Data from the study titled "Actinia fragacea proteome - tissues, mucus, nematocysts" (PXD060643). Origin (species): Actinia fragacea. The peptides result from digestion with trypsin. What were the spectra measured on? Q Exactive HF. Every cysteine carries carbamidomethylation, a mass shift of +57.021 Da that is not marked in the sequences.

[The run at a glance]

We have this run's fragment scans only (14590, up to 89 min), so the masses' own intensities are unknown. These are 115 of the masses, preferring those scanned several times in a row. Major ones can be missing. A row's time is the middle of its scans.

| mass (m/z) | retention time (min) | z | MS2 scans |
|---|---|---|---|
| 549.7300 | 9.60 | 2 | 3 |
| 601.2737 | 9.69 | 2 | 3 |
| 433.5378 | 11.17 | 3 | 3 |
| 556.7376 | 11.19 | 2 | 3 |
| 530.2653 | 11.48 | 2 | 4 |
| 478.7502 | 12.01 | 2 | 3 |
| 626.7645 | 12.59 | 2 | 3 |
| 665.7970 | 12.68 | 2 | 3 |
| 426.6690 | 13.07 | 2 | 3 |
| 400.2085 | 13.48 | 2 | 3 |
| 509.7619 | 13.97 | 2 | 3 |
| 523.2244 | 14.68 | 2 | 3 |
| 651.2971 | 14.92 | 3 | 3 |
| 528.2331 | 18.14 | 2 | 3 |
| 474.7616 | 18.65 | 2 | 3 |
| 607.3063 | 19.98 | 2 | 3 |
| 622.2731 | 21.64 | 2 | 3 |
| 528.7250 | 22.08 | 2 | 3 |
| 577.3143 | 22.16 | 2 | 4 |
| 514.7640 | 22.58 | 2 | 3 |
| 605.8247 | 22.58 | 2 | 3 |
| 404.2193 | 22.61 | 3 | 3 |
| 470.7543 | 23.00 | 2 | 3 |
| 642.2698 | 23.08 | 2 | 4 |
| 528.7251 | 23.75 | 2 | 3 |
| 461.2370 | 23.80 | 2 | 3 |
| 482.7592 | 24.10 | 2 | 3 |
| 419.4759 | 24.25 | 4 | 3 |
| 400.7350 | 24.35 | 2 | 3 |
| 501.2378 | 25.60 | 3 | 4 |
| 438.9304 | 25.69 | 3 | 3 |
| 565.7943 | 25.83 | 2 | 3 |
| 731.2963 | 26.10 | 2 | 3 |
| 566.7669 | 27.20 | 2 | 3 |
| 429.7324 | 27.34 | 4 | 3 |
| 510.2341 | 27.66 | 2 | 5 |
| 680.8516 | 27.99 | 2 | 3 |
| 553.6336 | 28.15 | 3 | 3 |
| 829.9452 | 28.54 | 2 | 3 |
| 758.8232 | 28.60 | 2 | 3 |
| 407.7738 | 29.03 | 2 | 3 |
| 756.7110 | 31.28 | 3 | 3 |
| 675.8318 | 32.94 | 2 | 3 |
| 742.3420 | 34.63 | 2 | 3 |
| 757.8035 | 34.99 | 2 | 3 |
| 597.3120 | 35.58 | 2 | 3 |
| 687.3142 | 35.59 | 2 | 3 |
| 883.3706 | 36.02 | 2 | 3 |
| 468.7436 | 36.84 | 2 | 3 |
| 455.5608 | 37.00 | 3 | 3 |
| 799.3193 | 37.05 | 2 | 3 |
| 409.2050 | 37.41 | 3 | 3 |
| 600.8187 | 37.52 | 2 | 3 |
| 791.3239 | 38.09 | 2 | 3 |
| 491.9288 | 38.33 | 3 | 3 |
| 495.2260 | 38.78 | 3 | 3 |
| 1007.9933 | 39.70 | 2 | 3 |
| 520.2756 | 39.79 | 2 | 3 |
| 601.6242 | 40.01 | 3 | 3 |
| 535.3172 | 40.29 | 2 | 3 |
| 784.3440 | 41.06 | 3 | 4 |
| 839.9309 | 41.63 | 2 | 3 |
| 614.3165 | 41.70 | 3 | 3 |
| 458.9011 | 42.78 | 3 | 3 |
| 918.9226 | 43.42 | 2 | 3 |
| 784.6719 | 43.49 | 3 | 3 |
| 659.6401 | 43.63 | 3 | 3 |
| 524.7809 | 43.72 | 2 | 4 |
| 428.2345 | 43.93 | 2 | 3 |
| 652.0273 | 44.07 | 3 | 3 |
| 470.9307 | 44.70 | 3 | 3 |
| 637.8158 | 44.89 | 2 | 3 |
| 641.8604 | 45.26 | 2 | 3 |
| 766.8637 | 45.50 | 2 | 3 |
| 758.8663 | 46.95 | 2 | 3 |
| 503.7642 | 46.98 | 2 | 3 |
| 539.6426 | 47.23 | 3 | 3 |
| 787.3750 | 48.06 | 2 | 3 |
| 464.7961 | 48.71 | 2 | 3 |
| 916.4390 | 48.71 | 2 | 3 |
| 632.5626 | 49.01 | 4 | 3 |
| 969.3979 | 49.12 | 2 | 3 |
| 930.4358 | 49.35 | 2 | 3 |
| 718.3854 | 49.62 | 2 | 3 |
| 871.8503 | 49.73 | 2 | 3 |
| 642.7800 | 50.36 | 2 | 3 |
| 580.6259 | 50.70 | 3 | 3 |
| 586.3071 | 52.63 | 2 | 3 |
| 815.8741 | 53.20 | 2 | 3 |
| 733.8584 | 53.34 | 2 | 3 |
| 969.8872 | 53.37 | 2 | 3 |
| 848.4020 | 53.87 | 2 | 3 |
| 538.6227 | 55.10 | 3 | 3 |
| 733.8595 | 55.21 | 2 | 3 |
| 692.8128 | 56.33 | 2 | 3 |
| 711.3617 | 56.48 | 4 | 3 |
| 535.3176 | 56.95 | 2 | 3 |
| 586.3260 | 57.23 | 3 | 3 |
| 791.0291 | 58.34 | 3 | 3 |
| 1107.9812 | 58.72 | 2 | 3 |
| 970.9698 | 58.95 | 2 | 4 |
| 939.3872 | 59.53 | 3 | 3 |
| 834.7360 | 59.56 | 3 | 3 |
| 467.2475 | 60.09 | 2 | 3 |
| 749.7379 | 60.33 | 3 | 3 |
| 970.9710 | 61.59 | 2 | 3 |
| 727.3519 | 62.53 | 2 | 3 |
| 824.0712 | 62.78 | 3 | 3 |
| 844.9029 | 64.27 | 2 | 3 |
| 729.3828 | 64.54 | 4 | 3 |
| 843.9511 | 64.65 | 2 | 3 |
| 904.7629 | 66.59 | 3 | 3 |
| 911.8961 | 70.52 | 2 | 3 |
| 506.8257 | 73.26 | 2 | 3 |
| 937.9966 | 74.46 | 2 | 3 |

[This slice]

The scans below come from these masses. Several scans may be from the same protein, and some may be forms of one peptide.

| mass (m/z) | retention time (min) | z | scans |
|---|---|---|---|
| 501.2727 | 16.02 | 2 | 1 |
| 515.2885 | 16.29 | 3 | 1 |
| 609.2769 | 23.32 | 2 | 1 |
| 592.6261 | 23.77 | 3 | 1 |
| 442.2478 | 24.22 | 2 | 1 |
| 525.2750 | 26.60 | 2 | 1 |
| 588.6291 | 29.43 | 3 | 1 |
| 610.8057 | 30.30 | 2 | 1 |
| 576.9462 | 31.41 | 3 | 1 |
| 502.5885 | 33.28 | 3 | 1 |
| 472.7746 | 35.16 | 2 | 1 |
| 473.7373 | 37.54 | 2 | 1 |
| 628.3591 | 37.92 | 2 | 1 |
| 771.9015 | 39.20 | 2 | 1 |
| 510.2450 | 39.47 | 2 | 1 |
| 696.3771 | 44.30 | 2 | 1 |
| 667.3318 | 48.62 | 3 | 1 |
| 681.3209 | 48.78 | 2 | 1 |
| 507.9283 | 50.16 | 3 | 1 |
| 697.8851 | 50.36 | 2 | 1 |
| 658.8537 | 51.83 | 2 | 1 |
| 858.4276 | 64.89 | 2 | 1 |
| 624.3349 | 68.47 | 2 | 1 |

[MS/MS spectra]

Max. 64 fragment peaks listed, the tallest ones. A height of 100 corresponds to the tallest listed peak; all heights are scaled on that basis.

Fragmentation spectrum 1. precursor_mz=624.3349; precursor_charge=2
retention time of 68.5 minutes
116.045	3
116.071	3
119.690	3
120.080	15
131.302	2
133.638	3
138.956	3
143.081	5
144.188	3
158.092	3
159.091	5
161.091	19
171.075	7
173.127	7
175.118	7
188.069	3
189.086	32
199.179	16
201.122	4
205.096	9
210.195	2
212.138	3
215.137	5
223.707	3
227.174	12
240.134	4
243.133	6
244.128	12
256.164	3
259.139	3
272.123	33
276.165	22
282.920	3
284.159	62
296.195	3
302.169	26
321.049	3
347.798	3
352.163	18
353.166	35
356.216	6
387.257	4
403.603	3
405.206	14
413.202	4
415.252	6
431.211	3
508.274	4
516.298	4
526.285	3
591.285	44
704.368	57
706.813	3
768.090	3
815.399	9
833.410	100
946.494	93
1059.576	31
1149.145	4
Call: TSLLELWETR (confidence 0.99)
Interpreted peaks: y6 (833.41), y7 (946.49), b3-18 (284.16), y5 (704.37), y4 (591.29), b2 (189.09), y8 (1059.58), b3 (302.17), y2 (276.17), a2 (161.09), int LL-28 (199.18), y3 (405.21), int LL (227.17), y6-18 (815.40), b2-18 (171.08), y1 (175.12), int SL-28 (173.13), int LE (243.13), int LLE (356.22), b4 (415.25), immonium W (159.09), int LE-28 (215.14), int SL (201.12), a4 (387.26), b5-18 (526.29), y2-17 (259.14), y1-17 (158.09)

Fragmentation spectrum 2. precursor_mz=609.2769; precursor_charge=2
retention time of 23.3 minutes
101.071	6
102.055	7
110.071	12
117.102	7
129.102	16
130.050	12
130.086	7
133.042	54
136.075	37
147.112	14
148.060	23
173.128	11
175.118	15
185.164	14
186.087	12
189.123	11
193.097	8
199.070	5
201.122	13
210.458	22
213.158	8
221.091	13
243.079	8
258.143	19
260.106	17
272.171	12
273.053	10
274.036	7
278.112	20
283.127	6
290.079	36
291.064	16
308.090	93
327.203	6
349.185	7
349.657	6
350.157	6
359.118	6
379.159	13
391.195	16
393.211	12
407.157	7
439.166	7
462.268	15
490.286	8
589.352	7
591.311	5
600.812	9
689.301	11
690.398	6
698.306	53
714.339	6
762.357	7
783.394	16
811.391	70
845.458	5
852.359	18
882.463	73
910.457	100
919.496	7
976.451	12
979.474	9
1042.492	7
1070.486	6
Call: RPGEEEIVCE (confidence 0.70)
Interpreted peaks: b8 (910.46), y2 (308.09), a8 (882.46), b7 (811.39), immonium C(cam) (133.04), b6 (698.31), y2-18 (290.08), y1 (148.06), a7 (783.39), y1-18 (130.05), y3 (407.16), a9 (1042.49), immonium E (102.06), b9 (1070.49), b6^2 (349.66)

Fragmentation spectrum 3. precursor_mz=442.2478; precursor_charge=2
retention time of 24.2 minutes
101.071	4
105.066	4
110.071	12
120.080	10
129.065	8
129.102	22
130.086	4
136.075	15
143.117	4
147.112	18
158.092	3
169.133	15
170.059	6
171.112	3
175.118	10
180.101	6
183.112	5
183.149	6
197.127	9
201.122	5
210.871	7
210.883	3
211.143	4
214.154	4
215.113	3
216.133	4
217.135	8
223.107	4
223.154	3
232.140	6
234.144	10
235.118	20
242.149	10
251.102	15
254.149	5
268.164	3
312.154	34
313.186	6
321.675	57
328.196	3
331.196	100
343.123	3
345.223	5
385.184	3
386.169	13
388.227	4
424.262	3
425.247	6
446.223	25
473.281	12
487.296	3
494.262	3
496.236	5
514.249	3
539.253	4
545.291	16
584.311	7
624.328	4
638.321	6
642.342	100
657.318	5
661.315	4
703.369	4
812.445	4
Call: AGLPVDPSK (confidence 0.99)
Interpreted peaks: y3 (331.20), y6 (642.34), y6^2 (321.68), int PVD (312.15), y4 (446.22), y1-18 (129.10), y1 (147.11), y5 (545.29), int PV-28 (169.13), y2 (234.14), b3 (242.15), int PV (197.13), b2 (129.07), int LP-28 (183.15), y3-18 (313.19), int PVDPS (496.24), int LP (211.14), a2 (101.07), y2-18 (216.13), y1-17 (130.09), y8 (812.45), int GL-28 (143.12), a3 (214.15), y6-18 (624.33), int GLP (268.16), int GL (171.11)

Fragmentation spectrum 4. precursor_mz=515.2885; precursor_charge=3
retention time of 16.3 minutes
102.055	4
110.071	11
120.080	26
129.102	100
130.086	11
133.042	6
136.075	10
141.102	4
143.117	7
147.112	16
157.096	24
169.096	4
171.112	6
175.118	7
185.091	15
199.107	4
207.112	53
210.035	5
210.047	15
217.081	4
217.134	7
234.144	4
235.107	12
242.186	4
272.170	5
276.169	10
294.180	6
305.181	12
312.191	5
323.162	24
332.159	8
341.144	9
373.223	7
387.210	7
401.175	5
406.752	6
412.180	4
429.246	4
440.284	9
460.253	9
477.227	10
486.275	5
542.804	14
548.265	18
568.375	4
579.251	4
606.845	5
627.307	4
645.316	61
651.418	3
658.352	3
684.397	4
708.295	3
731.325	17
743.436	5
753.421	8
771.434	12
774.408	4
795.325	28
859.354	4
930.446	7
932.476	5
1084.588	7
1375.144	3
Call: SPFKPTIKPAGDASK (confidence 0.99)
Interpreted peaks: y1-18 (129.10), y7 (645.32), immonium F (120.08), y7^2 (323.16), a2 (157.10), y6 (548.27), y1 (147.11), b2 (185.09), y11^2 (542.80), b7 (771.43), y3 (305.18), y1-17 (130.09), int FK (276.17), y5 (477.23), int KPTI (440.28), b4 (460.25), int PAGD (341.14), b7-18 (753.42), b3 (332.16), int PFK (373.22), y8^2 (387.21), y11 (1084.59), int PTI-18 (294.18), int PT-28 (171.11), y12^2 (606.85), int PTI (312.19), y14^3 (486.28), a7 (743.44), int PAGDA (412.18), y7-18 (627.31), int PA-28 (141.10), int PT (199.11), int PA (169.10), y2 (234.14), int IK (242.19), b6 (658.35)

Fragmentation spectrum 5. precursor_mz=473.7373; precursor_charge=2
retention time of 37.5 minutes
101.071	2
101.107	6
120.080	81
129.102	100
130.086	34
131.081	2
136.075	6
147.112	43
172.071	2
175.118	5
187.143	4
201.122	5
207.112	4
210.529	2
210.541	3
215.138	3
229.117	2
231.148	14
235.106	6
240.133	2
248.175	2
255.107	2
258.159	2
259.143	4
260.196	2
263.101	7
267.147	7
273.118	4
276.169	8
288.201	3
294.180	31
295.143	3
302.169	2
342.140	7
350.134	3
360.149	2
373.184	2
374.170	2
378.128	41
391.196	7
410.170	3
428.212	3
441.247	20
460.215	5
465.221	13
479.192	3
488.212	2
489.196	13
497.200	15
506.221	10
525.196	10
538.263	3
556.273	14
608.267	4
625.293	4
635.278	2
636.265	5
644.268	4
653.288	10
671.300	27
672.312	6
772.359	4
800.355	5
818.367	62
Call: KFDDFFK (confidence 0.99)
Interpreted peaks: y1-18 (129.10), immonium F (120.08), y6 (818.37), y1 (147.11), int FDD (378.13), y1-17 (130.09), y2 (294.18), y5 (671.30), y3 (441.25), y4 (556.27), prec-17^2 (465.22), b4-17 (489.20), b5 (653.29), int FDDF (525.20), b4 (506.22), b2 (276.17), b3 (391.20), int FD (263.10), int FF-28 (267.15), a1 (101.11), int FD-28 (235.11), b5-17 (636.27), b6 (800.36), a6 (772.36), b2-17 (259.14), a5 (625.29), int FF (295.14), int DFF (410.17), y4-18 (538.26), a2 (248.18), b4-18 (488.21), b5-18 (635.28), b3-17 (374.17), b2-18 (258.16), b3-18 (373.18)

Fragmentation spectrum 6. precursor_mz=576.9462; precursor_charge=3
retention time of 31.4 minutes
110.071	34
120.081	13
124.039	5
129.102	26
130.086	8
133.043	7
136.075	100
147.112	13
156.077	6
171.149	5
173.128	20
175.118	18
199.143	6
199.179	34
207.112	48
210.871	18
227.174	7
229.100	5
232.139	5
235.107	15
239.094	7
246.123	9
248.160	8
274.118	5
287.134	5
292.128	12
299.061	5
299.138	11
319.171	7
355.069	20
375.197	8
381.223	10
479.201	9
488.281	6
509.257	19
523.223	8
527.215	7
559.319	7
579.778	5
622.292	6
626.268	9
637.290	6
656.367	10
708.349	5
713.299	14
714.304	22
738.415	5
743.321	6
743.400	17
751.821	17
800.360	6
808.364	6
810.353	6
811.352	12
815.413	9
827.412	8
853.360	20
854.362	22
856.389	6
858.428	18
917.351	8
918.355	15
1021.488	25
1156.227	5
Call: LINDDHYDSPAIAER (confidence 0.99)
Interpreted peaks: immonium Y (136.08), a2 (199.18), immonium H (110.07), y9 (1021.49), b7-17 (854.36), y8 (858.43), y1 (175.12), y13^2 (751.82), y7 (743.40), y6 (656.37), y3 (375.20), b2 (227.17), y5 (559.32), y14^2 (808.36), y11^2 (637.29), y4 (488.28), y10^2 (579.78), y2-17 (287.13)

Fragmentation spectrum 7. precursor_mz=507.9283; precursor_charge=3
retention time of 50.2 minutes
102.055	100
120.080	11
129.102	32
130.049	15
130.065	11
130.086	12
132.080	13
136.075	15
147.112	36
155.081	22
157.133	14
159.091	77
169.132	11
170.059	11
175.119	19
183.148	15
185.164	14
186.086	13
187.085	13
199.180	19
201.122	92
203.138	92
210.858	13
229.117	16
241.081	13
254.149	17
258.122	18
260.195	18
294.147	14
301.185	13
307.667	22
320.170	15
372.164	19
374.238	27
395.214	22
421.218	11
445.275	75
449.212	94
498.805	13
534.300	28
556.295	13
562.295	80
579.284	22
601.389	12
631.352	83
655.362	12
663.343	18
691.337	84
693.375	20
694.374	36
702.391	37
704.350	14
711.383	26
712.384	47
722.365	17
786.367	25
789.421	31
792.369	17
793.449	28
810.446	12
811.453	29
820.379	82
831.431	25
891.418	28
Call: RYELEEAWANLK (confidence 0.99)
Interpreted peaks: immonium E (102.06), b3 (449.21), b5 (691.34), y5 (631.35), b6 (820.38), b4 (562.30), immonium W (159.09), y4 (445.28), y6 (702.39), y1 (147.11), y1-18 (129.10), a4 (534.30), b7 (891.42), y3 (374.24), y7 (831.43), y5-17^2 (307.67), int WAN (372.16), int AW (258.12), y2 (260.20), a5 (663.34), b2 (320.17), immonium Y (136.08), int AN (186.09), y1-17 (130.09), a3 (421.22)

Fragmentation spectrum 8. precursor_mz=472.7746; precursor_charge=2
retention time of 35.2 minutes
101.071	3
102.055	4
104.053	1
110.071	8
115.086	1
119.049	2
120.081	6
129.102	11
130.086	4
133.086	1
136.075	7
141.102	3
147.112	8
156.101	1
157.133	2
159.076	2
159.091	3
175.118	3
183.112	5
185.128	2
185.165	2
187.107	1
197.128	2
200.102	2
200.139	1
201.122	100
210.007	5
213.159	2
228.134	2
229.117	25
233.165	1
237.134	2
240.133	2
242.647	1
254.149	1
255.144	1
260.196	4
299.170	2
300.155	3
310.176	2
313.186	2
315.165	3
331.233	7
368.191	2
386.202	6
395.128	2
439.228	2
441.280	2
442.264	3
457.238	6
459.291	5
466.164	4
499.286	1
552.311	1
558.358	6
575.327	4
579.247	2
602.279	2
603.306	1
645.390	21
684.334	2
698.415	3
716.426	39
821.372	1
Call: DLASVQALK (confidence 0.99)
Interpreted peaks: a2 (201.12), y7 (716.43), b2 (229.12), y6 (645.39), y1-18 (129.10), y1 (147.11), y3 (331.23), int ASVQ (386.20), y5 (558.36), y4 (459.29), y1-17 (130.09), y2 (260.20), b3 (300.16), y4-17 (442.26), y7-18 (698.42), immonium Q (101.07), int SVQ (315.17), int QA (200.10), int VQ (228.13), y4-18 (441.28), int AS (159.08), int VQA (299.17), int LA-28 (157.13), int QAL (313.19), int LA (185.13), int VQ-28 (200.14), int SV (187.11)

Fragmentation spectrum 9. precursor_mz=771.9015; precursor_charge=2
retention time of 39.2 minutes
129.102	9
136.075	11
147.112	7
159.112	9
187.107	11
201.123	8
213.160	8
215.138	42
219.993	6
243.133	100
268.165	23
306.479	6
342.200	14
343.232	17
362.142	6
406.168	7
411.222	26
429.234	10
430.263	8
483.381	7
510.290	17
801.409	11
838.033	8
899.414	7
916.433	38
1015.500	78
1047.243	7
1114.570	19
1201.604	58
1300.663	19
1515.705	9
Call: LEVSVVDEQNSPVK (confidence 0.99)
Interpreted peaks: b2 (243.13), y9 (1015.50), y11 (1201.60), a2 (215.14), y8 (916.43), b4-18 (411.22), y12 (1300.66), y10 (1114.57), y3 (343.23), b5-18 (510.29), b3 (342.20), int VS (187.11), y7 (801.41), b4 (429.23), int VS-28 (159.11), y1-18 (129.10), y4 (430.26), y1 (147.11), y8-17 (899.41)

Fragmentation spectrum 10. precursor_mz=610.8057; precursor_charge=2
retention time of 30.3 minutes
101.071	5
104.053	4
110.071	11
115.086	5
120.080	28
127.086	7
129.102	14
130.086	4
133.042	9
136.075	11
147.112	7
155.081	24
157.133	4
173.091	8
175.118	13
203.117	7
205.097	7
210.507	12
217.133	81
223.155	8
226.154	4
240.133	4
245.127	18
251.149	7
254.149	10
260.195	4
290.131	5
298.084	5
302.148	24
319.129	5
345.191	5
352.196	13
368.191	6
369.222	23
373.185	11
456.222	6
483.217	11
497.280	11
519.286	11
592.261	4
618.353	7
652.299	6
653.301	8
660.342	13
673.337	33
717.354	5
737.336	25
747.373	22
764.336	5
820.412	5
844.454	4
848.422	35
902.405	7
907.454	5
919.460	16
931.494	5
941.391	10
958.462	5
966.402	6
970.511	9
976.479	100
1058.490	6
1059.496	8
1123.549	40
Call: PFGATSYQPPR (confidence 0.99)
Interpreted peaks: y9 (976.48), a2 (217.13), y10 (1123.55), y7 (848.42), immonium F (120.08), int AT-18 (155.08), b3 (302.15), y3 (369.22), y6 (747.37), b2 (245.13), y8 (919.46), y1 (175.12), y5 (660.34), y3-17 (352.20), immonium Y (136.08), y4 (497.28), b4 (373.19), int AT (173.09), int FG (205.10), b5-18 (456.22), a4 (345.19), y9-18 (958.46), immonium Q (101.07)

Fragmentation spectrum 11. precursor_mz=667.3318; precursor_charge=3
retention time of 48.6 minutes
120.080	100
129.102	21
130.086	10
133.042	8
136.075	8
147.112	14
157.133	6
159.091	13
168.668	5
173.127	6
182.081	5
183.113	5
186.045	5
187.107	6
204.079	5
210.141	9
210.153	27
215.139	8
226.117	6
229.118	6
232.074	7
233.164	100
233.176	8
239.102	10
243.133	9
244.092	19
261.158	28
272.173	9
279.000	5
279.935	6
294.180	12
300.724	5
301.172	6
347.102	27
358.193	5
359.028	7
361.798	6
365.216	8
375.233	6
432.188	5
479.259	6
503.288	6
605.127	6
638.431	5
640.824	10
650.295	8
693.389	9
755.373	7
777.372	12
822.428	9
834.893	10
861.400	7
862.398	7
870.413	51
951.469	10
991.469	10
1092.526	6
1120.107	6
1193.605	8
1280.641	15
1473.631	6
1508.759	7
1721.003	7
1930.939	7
Call: FIACDISNKEELTNAFK (confidence 0.99)
Interpreted peaks: a2 (233.16), immonium F (120.08), y15^2 (870.41), b2 (261.16), int ACD (347.10), y1-18 (129.10), y11 (1280.64), y1 (147.11), y2 (294.18), y1-17 (130.09), y8 (951.47), y14^2 (834.89), y11^2 (640.82), int EL (243.13), y6 (693.39), y7 (822.43), immonium C(cam) (133.04), y3 (365.22), y10 (1193.61), int LT (215.14), int AC (232.07), y13 (1508.76), y15-18^2 (861.40), y4 (479.26), int DI (229.12), y3^2 (183.11), int AC-28 (204.08)

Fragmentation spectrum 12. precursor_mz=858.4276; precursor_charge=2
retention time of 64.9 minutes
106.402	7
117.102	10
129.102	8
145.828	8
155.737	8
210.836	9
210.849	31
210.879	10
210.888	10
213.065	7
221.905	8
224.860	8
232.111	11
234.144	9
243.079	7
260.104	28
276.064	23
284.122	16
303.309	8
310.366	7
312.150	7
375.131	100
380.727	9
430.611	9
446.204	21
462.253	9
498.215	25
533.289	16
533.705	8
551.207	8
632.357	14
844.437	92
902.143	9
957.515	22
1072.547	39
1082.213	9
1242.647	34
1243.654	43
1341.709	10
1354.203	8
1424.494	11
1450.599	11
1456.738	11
Call: VCDVGLDIPDVADISK (confidence 0.99)
Interpreted peaks: b3 (375.13), y8 (844.44), y12 M+1 (1243.65), y10 (1072.55), y12 (1242.65), b2 (260.10), int PDVAD (498.22), int CD (276.06), y9 (957.52), y5 (533.29), y6 (632.36), y14 (1456.74), a2 (232.11), y13 (1341.71), y2 (234.14), y4 (462.25), y1-18 (129.10)

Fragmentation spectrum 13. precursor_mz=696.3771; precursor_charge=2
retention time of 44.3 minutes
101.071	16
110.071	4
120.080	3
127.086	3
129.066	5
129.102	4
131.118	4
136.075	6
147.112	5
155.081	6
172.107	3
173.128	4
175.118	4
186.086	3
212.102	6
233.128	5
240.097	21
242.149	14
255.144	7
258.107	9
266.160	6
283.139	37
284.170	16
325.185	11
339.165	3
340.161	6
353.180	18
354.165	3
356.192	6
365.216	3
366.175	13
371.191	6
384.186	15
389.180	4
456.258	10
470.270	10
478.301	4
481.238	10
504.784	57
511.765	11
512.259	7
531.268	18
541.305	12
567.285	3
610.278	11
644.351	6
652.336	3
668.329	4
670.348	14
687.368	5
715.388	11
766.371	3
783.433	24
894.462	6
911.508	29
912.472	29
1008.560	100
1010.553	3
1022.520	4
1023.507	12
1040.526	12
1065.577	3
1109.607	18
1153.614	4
Call: PGQTPPVALPGMAR (confidence 0.99)
Interpreted peaks: y10 (1008.56), y10^2 (504.78), b3 (283.14), y9 (911.51), y5 (531.27), y11 (1109.61), immonium Q (101.07), b4 (384.19), b4-18 (366.18), y7 (715.39), b5 (481.24), y9^2 (456.26), a3 (255.14), y6 (644.35), b2 (155.08), a4 (356.19), prec-18^2 (687.37), int PPVAL (478.30), y1 (175.12), int GQ (186.09), a2 (127.09), int PPVA (365.22)

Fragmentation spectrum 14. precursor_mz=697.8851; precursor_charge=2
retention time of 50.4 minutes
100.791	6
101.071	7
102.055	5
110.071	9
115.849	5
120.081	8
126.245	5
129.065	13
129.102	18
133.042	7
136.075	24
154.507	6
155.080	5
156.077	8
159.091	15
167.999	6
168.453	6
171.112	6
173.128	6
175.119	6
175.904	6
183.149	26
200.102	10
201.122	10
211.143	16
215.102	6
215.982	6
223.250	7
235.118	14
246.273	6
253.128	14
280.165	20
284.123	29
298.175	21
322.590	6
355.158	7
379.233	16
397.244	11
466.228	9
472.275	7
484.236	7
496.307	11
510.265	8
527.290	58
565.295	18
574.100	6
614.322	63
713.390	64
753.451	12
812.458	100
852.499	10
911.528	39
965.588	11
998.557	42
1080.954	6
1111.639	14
Call: DAPLSVVVSPPTGR (confidence 0.99)
Interpreted peaks: y8 (812.46), y7 (713.39), y6 (614.32), y5 (527.29), y10 (998.56), y9 (911.53), b3 (284.12), int PL-28 (183.15), int PLS (298.18), int PLS-18 (280.17), b6-18 (565.30), int PL (211.14), y11 (1111.64), int PLSV (397.24), int PLSVV (496.31), int LS (201.12), b5-18 (466.23), y5-17 (510.27), b5 (484.24), int LS-28 (173.13), y1 (175.12)

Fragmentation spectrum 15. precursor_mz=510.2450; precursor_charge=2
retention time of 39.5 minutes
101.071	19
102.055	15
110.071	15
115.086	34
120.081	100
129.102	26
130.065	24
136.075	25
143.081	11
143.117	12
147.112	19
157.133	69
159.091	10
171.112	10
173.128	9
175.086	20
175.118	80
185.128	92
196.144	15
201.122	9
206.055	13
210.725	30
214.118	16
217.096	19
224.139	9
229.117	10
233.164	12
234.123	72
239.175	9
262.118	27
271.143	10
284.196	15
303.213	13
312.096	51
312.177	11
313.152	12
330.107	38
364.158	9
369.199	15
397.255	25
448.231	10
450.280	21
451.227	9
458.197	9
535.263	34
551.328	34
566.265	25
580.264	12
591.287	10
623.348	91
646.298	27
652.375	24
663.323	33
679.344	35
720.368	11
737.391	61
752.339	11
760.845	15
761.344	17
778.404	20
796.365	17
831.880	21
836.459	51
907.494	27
Call: no peptide assigned

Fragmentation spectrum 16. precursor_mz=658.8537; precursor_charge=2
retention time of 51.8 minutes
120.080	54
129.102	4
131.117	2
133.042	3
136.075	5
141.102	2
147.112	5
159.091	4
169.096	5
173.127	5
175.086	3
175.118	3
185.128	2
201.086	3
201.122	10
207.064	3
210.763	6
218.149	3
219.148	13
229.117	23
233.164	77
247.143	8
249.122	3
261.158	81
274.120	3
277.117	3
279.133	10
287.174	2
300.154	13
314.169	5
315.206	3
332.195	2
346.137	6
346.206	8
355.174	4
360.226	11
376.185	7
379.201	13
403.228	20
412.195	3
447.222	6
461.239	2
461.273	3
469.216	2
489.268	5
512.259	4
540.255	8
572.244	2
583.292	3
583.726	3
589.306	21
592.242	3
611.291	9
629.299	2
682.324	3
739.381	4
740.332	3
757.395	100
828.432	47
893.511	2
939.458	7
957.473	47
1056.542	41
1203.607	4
Call: LFVEAPAWGGAAK (confidence 0.99)
Interpreted peaks: y8 (757.40), b2 (261.16), a2 (233.16), immonium F (120.08), y10 (957.47), y9 (828.43), y11 (1056.54), int VE (229.12), y6 (589.31), y5 (403.23), int FV-28 (219.15), int VEA (300.15), y8^2 (379.20), b3 (360.23), y2-17 (201.12), int FV (247.14), y4 (346.21), int PAWGGA (540.26), y10-18 (939.46), int FVE (376.19), int FVEA (447.22), b4 (489.27), int AP (169.10), y1 (147.11), int PAW (355.17), immonium W (159.09), y1-18 (129.10), y12 (1203.61), int EA (201.09), int PAWG (412.20), y2 (218.15), a4 (461.27), int PAWGG (469.22), int AP-28 (141.10)

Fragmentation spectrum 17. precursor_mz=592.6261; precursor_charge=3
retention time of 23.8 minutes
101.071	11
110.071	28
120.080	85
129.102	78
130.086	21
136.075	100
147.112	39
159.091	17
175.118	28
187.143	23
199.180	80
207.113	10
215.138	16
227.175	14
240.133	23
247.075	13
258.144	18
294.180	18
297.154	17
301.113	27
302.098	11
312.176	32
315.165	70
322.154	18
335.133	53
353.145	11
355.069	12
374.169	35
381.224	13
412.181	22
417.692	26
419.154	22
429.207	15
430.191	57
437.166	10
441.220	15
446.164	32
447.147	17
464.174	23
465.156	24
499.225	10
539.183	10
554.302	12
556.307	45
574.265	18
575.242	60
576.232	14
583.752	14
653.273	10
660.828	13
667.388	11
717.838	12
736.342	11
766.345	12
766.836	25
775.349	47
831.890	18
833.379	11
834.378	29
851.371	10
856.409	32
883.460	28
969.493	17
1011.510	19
Call: LIDDGNHQSELIEHR (confidence 0.99)
Interpreted peaks: a2 (199.18), y13^2 (775.35), b7-18^2 (374.17), y2 (312.18), y1 (175.12), immonium H (110.07), y7 (883.46), y13-17^2 (766.84), y8 (1011.51), y14^2 (831.89), y3 (441.22), b2 (227.18), y4 (554.30), y12^2 (717.84), y13-18^2 (766.35), y5 (667.39), immonium Q (101.07)

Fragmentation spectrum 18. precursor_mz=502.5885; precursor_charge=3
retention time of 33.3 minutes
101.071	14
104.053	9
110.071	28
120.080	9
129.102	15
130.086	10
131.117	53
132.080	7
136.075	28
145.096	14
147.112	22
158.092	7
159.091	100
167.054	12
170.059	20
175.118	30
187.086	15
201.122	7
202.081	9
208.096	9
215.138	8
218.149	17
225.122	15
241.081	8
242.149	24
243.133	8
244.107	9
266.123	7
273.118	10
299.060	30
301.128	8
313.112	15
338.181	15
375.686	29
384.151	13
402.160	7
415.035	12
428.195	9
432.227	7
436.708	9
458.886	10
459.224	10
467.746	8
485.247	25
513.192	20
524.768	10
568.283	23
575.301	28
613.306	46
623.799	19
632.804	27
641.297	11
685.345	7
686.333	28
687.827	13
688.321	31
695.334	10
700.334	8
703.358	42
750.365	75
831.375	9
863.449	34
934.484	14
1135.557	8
Call: LQESNALHQFYR (confidence 0.99)
Interpreted peaks: y5 (750.37), y4 (613.31), y6 (863.45), y11-17^2 (688.32), y1 (175.12), y5^2 (375.69), immonium Y (136.08), immonium H (110.07), y10^2 (632.80), y3 (485.25), b2 (242.15), y9^2 (568.28), y10-18^2 (623.80), b2-17 (225.12), y2 (338.18), y7 (934.48), immonium Q (101.07), y11-18^2 (687.83), int SNA (273.12), y8^2 (524.77), int SN (202.08), immonium F (120.08), y9 (1135.56), y7^2 (467.75), int ESNA (402.16), y6^2 (432.23), y1-17 (158.09), int HQ (266.12)

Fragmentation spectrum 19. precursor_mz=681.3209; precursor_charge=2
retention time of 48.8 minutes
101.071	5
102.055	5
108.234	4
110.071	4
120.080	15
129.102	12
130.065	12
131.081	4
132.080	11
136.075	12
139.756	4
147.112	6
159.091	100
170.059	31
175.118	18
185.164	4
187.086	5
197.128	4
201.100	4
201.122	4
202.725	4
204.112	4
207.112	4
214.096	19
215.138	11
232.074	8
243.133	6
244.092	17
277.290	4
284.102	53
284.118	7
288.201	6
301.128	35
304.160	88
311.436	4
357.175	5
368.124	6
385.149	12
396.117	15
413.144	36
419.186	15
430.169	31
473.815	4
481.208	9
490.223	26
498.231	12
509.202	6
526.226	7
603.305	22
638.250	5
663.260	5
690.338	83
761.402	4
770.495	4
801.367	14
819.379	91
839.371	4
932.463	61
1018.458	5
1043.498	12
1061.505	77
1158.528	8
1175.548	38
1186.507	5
Call: WNELESLADER (confidence 0.99)
Interpreted peaks: immonium W (159.09), y7 (819.38), y2 (304.16), y6 (690.34), y9 (1061.51), y8 (932.46), b2-17 (284.10), y10 (1175.55), b3-17 (413.14), b2 (301.13), b3 (430.17), y4 (490.22), y5 (603.31), y1 (175.12), int NE (244.09), y3 (419.19), y7-18 (801.37), y9-18 (1043.50), int EL-28 (215.14), y10-17 (1158.53), b4-17 (526.23), int EL (243.13), immonium E (102.06), int NEL (357.18), int SL (201.12)

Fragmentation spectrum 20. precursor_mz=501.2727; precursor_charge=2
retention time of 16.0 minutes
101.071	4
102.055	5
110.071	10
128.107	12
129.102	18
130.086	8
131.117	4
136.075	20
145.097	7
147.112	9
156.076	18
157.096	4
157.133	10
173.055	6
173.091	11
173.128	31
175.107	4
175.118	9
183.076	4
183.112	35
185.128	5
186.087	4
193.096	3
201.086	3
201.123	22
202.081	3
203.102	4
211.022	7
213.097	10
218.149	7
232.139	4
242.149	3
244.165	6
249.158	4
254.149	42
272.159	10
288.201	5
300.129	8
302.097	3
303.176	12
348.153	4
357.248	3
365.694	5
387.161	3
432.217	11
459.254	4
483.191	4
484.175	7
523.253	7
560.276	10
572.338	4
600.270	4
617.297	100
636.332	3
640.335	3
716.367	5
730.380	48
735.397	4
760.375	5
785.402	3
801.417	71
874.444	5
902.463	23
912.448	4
Call: VTALGQEAGR (confidence 0.99)
Interpreted peaks: y6 (617.30), y8 (801.42), y7 (730.38), b3-18 (254.15), b2-18 (183.11), a2 (173.13), y9 (902.46), b2 (201.12), y3 (303.18), y4 (432.22), int TA (173.09), b3 (272.16), int AL-28 (157.13), y5 (560.28), y1 (175.12), int TA-28 (145.10), a3 (244.17), y7^2 (365.69), int AL (185.13), immonium E (102.06), y6-17 (600.27), int GQ (186.09), immonium Q (101.07), y2 (232.14), int EA-18 (183.08), int ALG (242.15), int EA (201.09)

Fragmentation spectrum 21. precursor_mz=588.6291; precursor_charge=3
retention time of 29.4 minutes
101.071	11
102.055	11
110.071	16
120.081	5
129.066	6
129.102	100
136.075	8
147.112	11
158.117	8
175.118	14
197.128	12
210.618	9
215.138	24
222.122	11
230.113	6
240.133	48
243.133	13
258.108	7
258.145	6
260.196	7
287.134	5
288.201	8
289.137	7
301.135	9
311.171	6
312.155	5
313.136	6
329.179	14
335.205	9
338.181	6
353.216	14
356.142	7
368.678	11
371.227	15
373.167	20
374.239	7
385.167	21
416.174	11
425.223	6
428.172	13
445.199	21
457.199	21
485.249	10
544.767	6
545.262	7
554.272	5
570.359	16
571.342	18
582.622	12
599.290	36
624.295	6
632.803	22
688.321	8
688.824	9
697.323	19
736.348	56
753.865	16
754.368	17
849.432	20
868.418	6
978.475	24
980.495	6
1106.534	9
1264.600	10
Call: EKLESAQEIHNFYR (confidence 0.99)
Interpreted peaks: y5 (736.35), b2-18 (240.13), y4 (599.29), y7 (978.48), int LE-28 (215.14), y10^2 (632.80), y6 (849.43), y11^2 (697.32), y12^2 M+1 (754.37), immonium H (110.07), y12^2 (753.87), b3 (371.23), y1 (175.12), b3-18 (353.22), int LE (243.13), prec-18^3 (582.62), y5^2 (368.68), int ESAQ (416.17), immonium Q (101.07), a1 (102.06), y10 (1264.60), y3 (485.25), y8 (1106.53), y11-18^2 M+1 (688.82), immonium Y (136.08), y11-18^2 (688.32), y8-17^2 (545.26), int QE (258.11), y6^2 (425.22), y2 (338.18), b2 (258.15), int QE-28 (230.11), y10-17^2 (624.30), y8-18^2 (544.77), int SAQ (287.13), immonium F (120.08)

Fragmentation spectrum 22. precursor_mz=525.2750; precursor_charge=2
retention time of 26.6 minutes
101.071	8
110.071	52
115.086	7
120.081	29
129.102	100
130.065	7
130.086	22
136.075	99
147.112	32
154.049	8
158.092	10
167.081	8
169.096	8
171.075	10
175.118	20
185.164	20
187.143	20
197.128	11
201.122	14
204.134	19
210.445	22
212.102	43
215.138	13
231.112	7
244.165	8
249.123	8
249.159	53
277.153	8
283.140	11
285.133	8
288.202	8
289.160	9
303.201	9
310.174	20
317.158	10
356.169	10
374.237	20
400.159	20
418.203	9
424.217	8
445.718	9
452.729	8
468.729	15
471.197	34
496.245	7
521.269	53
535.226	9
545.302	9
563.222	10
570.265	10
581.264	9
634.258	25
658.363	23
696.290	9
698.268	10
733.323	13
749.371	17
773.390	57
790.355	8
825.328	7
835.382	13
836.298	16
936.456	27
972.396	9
Call: IYDFHAVGK (confidence 0.99)
Interpreted peaks: y1-18 (129.10), immonium Y (136.08), y7 (773.39), a2 (249.16), immonium H (110.07), int DFHA (471.20), y1 (147.11), immonium F (120.08), y8 (936.46), y6 (658.36), y1-17 (130.09), int DFH (400.16), y4 (374.24), y2 (204.13), y8^2 (468.73), int FHA (356.17), int YDFH (563.22), y3 (303.20), b2 (277.15)

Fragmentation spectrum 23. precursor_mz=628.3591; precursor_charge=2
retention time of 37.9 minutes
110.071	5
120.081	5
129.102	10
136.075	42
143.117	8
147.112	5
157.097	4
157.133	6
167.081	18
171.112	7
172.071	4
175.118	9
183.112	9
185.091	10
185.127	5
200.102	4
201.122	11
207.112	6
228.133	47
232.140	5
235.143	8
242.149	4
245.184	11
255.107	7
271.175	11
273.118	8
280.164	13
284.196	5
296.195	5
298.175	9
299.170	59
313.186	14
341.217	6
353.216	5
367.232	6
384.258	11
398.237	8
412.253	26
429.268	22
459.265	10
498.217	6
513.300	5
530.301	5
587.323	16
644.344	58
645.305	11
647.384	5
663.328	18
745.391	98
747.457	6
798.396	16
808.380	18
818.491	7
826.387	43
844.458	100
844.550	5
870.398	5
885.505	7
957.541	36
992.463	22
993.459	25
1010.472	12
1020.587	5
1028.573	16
Call: GAVAIVTGGAGGIGR (confidence 0.99)
Interpreted peaks: y10 (844.46), y9 (745.39), b4 (299.17), y8 (644.34), b3 (228.13), y11 (957.54), b5 (412.25), y7 (587.32), y12 (1028.57), a5 (384.26), a4 (271.18), int VT (201.12), y5 (459.27), y1 (175.12), int VT-18 (183.11), int AV-28 (143.12), int AV (171.11), int AI-28 (157.13), int VAI (284.20), y6 (530.30), y2 (232.14), int AI (185.13), int AVA (242.15)

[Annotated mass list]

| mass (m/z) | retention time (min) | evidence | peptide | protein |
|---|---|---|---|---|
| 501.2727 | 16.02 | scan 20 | VTALGQEAGR | Spectrin alpha chain, non-erythrocytic 1-like (A0A6P8J9G7) |
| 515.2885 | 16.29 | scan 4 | SPFKPTIKPAGDASK | Filamin-A-like (A0A6P8IWE9) |
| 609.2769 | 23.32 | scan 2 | RPGEEEIVCE (uncertain) | Filamin-A-like (A0A6P8IWE9), if the peptide is right |
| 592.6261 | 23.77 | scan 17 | LIDDGNHQSELIEHR | Spectrin alpha chain, non-erythrocytic 1-like (A0A6P8J9G7) |
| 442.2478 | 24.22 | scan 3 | AGLPVDPSK | Filamin-A-like (A0A6P8IWE9) |
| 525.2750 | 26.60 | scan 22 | IYDFHAVGK | DBH-like monooxygenase protein 2 homolog (A0A6P8HF57) |
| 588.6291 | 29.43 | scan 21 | EKLESAQEIHNFYR | Spectrin alpha chain, non-erythrocytic 1-like (A0A6P8J9G7) |
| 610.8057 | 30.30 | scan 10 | PFGATSYQPPR | PDZ and LIM domain protein 5-like isoform X2 (A0A6P8J3P7) |
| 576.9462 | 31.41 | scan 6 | LINDDHYDSPAIAER | Spectrin alpha chain, non-erythrocytic 1-like (A0A6P8J9G7) |
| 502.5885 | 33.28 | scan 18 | LQESNALHQFYR | Spectrin alpha chain, non-erythrocytic 1-like (A0A6P8J9G7) |
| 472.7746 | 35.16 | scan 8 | DLASVQALK | Spectrin alpha chain, non-erythrocytic 1-like (A0A6P8J9G7) |
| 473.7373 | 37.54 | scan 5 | KFDDFFK | Spectrin alpha chain, non-erythrocytic 1-like (A0A6P8J9G7) |
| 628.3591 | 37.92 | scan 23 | GAVAIVTGGAGGIGR | 15-hydroxyprostaglandin dehydrogenase [NAD(+)] (A0A6P8H836) |
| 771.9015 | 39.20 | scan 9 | LEVSVVDEQNSPVK | Filamin-A-like (A0A6P8IWE9) |
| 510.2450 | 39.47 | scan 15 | unknown | - |
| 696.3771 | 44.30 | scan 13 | PGQTPPVALPGMAR | PDZ and LIM domain protein 5-like isoform X2 (A0A6P8J3P7) |
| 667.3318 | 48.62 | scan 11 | FIACDISNKEELTNAFK | 15-hydroxyprostaglandin dehydrogenase [NAD(+)] (A0A6P8H836) |
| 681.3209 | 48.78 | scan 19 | WNELESLADER | Spectrin alpha chain, non-erythrocytic 1-like (A0A6P8J9G7) |
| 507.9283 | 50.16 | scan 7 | RYELEEAWANLK | Spectrin alpha chain, non-erythrocytic 1-like (A0A6P8J9G7) |
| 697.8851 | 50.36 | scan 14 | DAPLSVVVSPPTGR | Filamin-A-like (A0A6P8IWE9) |
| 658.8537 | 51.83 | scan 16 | LFVEAPAWGGAAK | Filamin-A-like (A0A6P8IWE9) |
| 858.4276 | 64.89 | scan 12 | VCDVGLDIPDVADISK | Filamin-A-like (A0A6P8IWE9) |
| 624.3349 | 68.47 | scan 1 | TSLLELWETR | Spectrin alpha chain, non-erythrocytic 1-like (A0A6P8J9G7) |

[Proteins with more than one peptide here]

- Scans 1, 5, 6, 7, 8, 17, 18, 19, 20 and 21: 10 peptides of Spectrin alpha chain, non-erythrocytic 1-like (LOC116308157, A0A6P8J9G7, Actinia tenebrosa). These scans cover residues 193-199, 252-265, 314-323, 453-462, 1211-1219, 1261-1272, 1457-1471, 1706-1717, 1798-1808 and 1882-1896 of its 2414 residues.
- Scans 3, 4, 9, 12, 14 and 16: 6 peptides of Filamin-A-like (LOC116305872, A0A6P8IWE9, Actinia tenebrosa). These scans cover residues 876-889, 1220-1228, 1356-1369, 1409-1423, 1722-1737 and 2532-2544 of its 2923 residues. Scan 2 may belong here too.
- Scans 10 and 13: 2 peptides of PDZ and LIM domain protein 5-like isoform X2 (LOC116308055, A0A6P8J3P7, Actinia tenebrosa). These scans cover residues 119-129 and 333-346 of its 586 residues.
- Scans 11 and 23: 2 peptides of 15-hydroxyprostaglandin dehydrogenase [NAD(+)] (LOC116289813, A0A6P8H836, Actinia tenebrosa). These scans cover residues 5-19 and 61-77 of its 244 residues.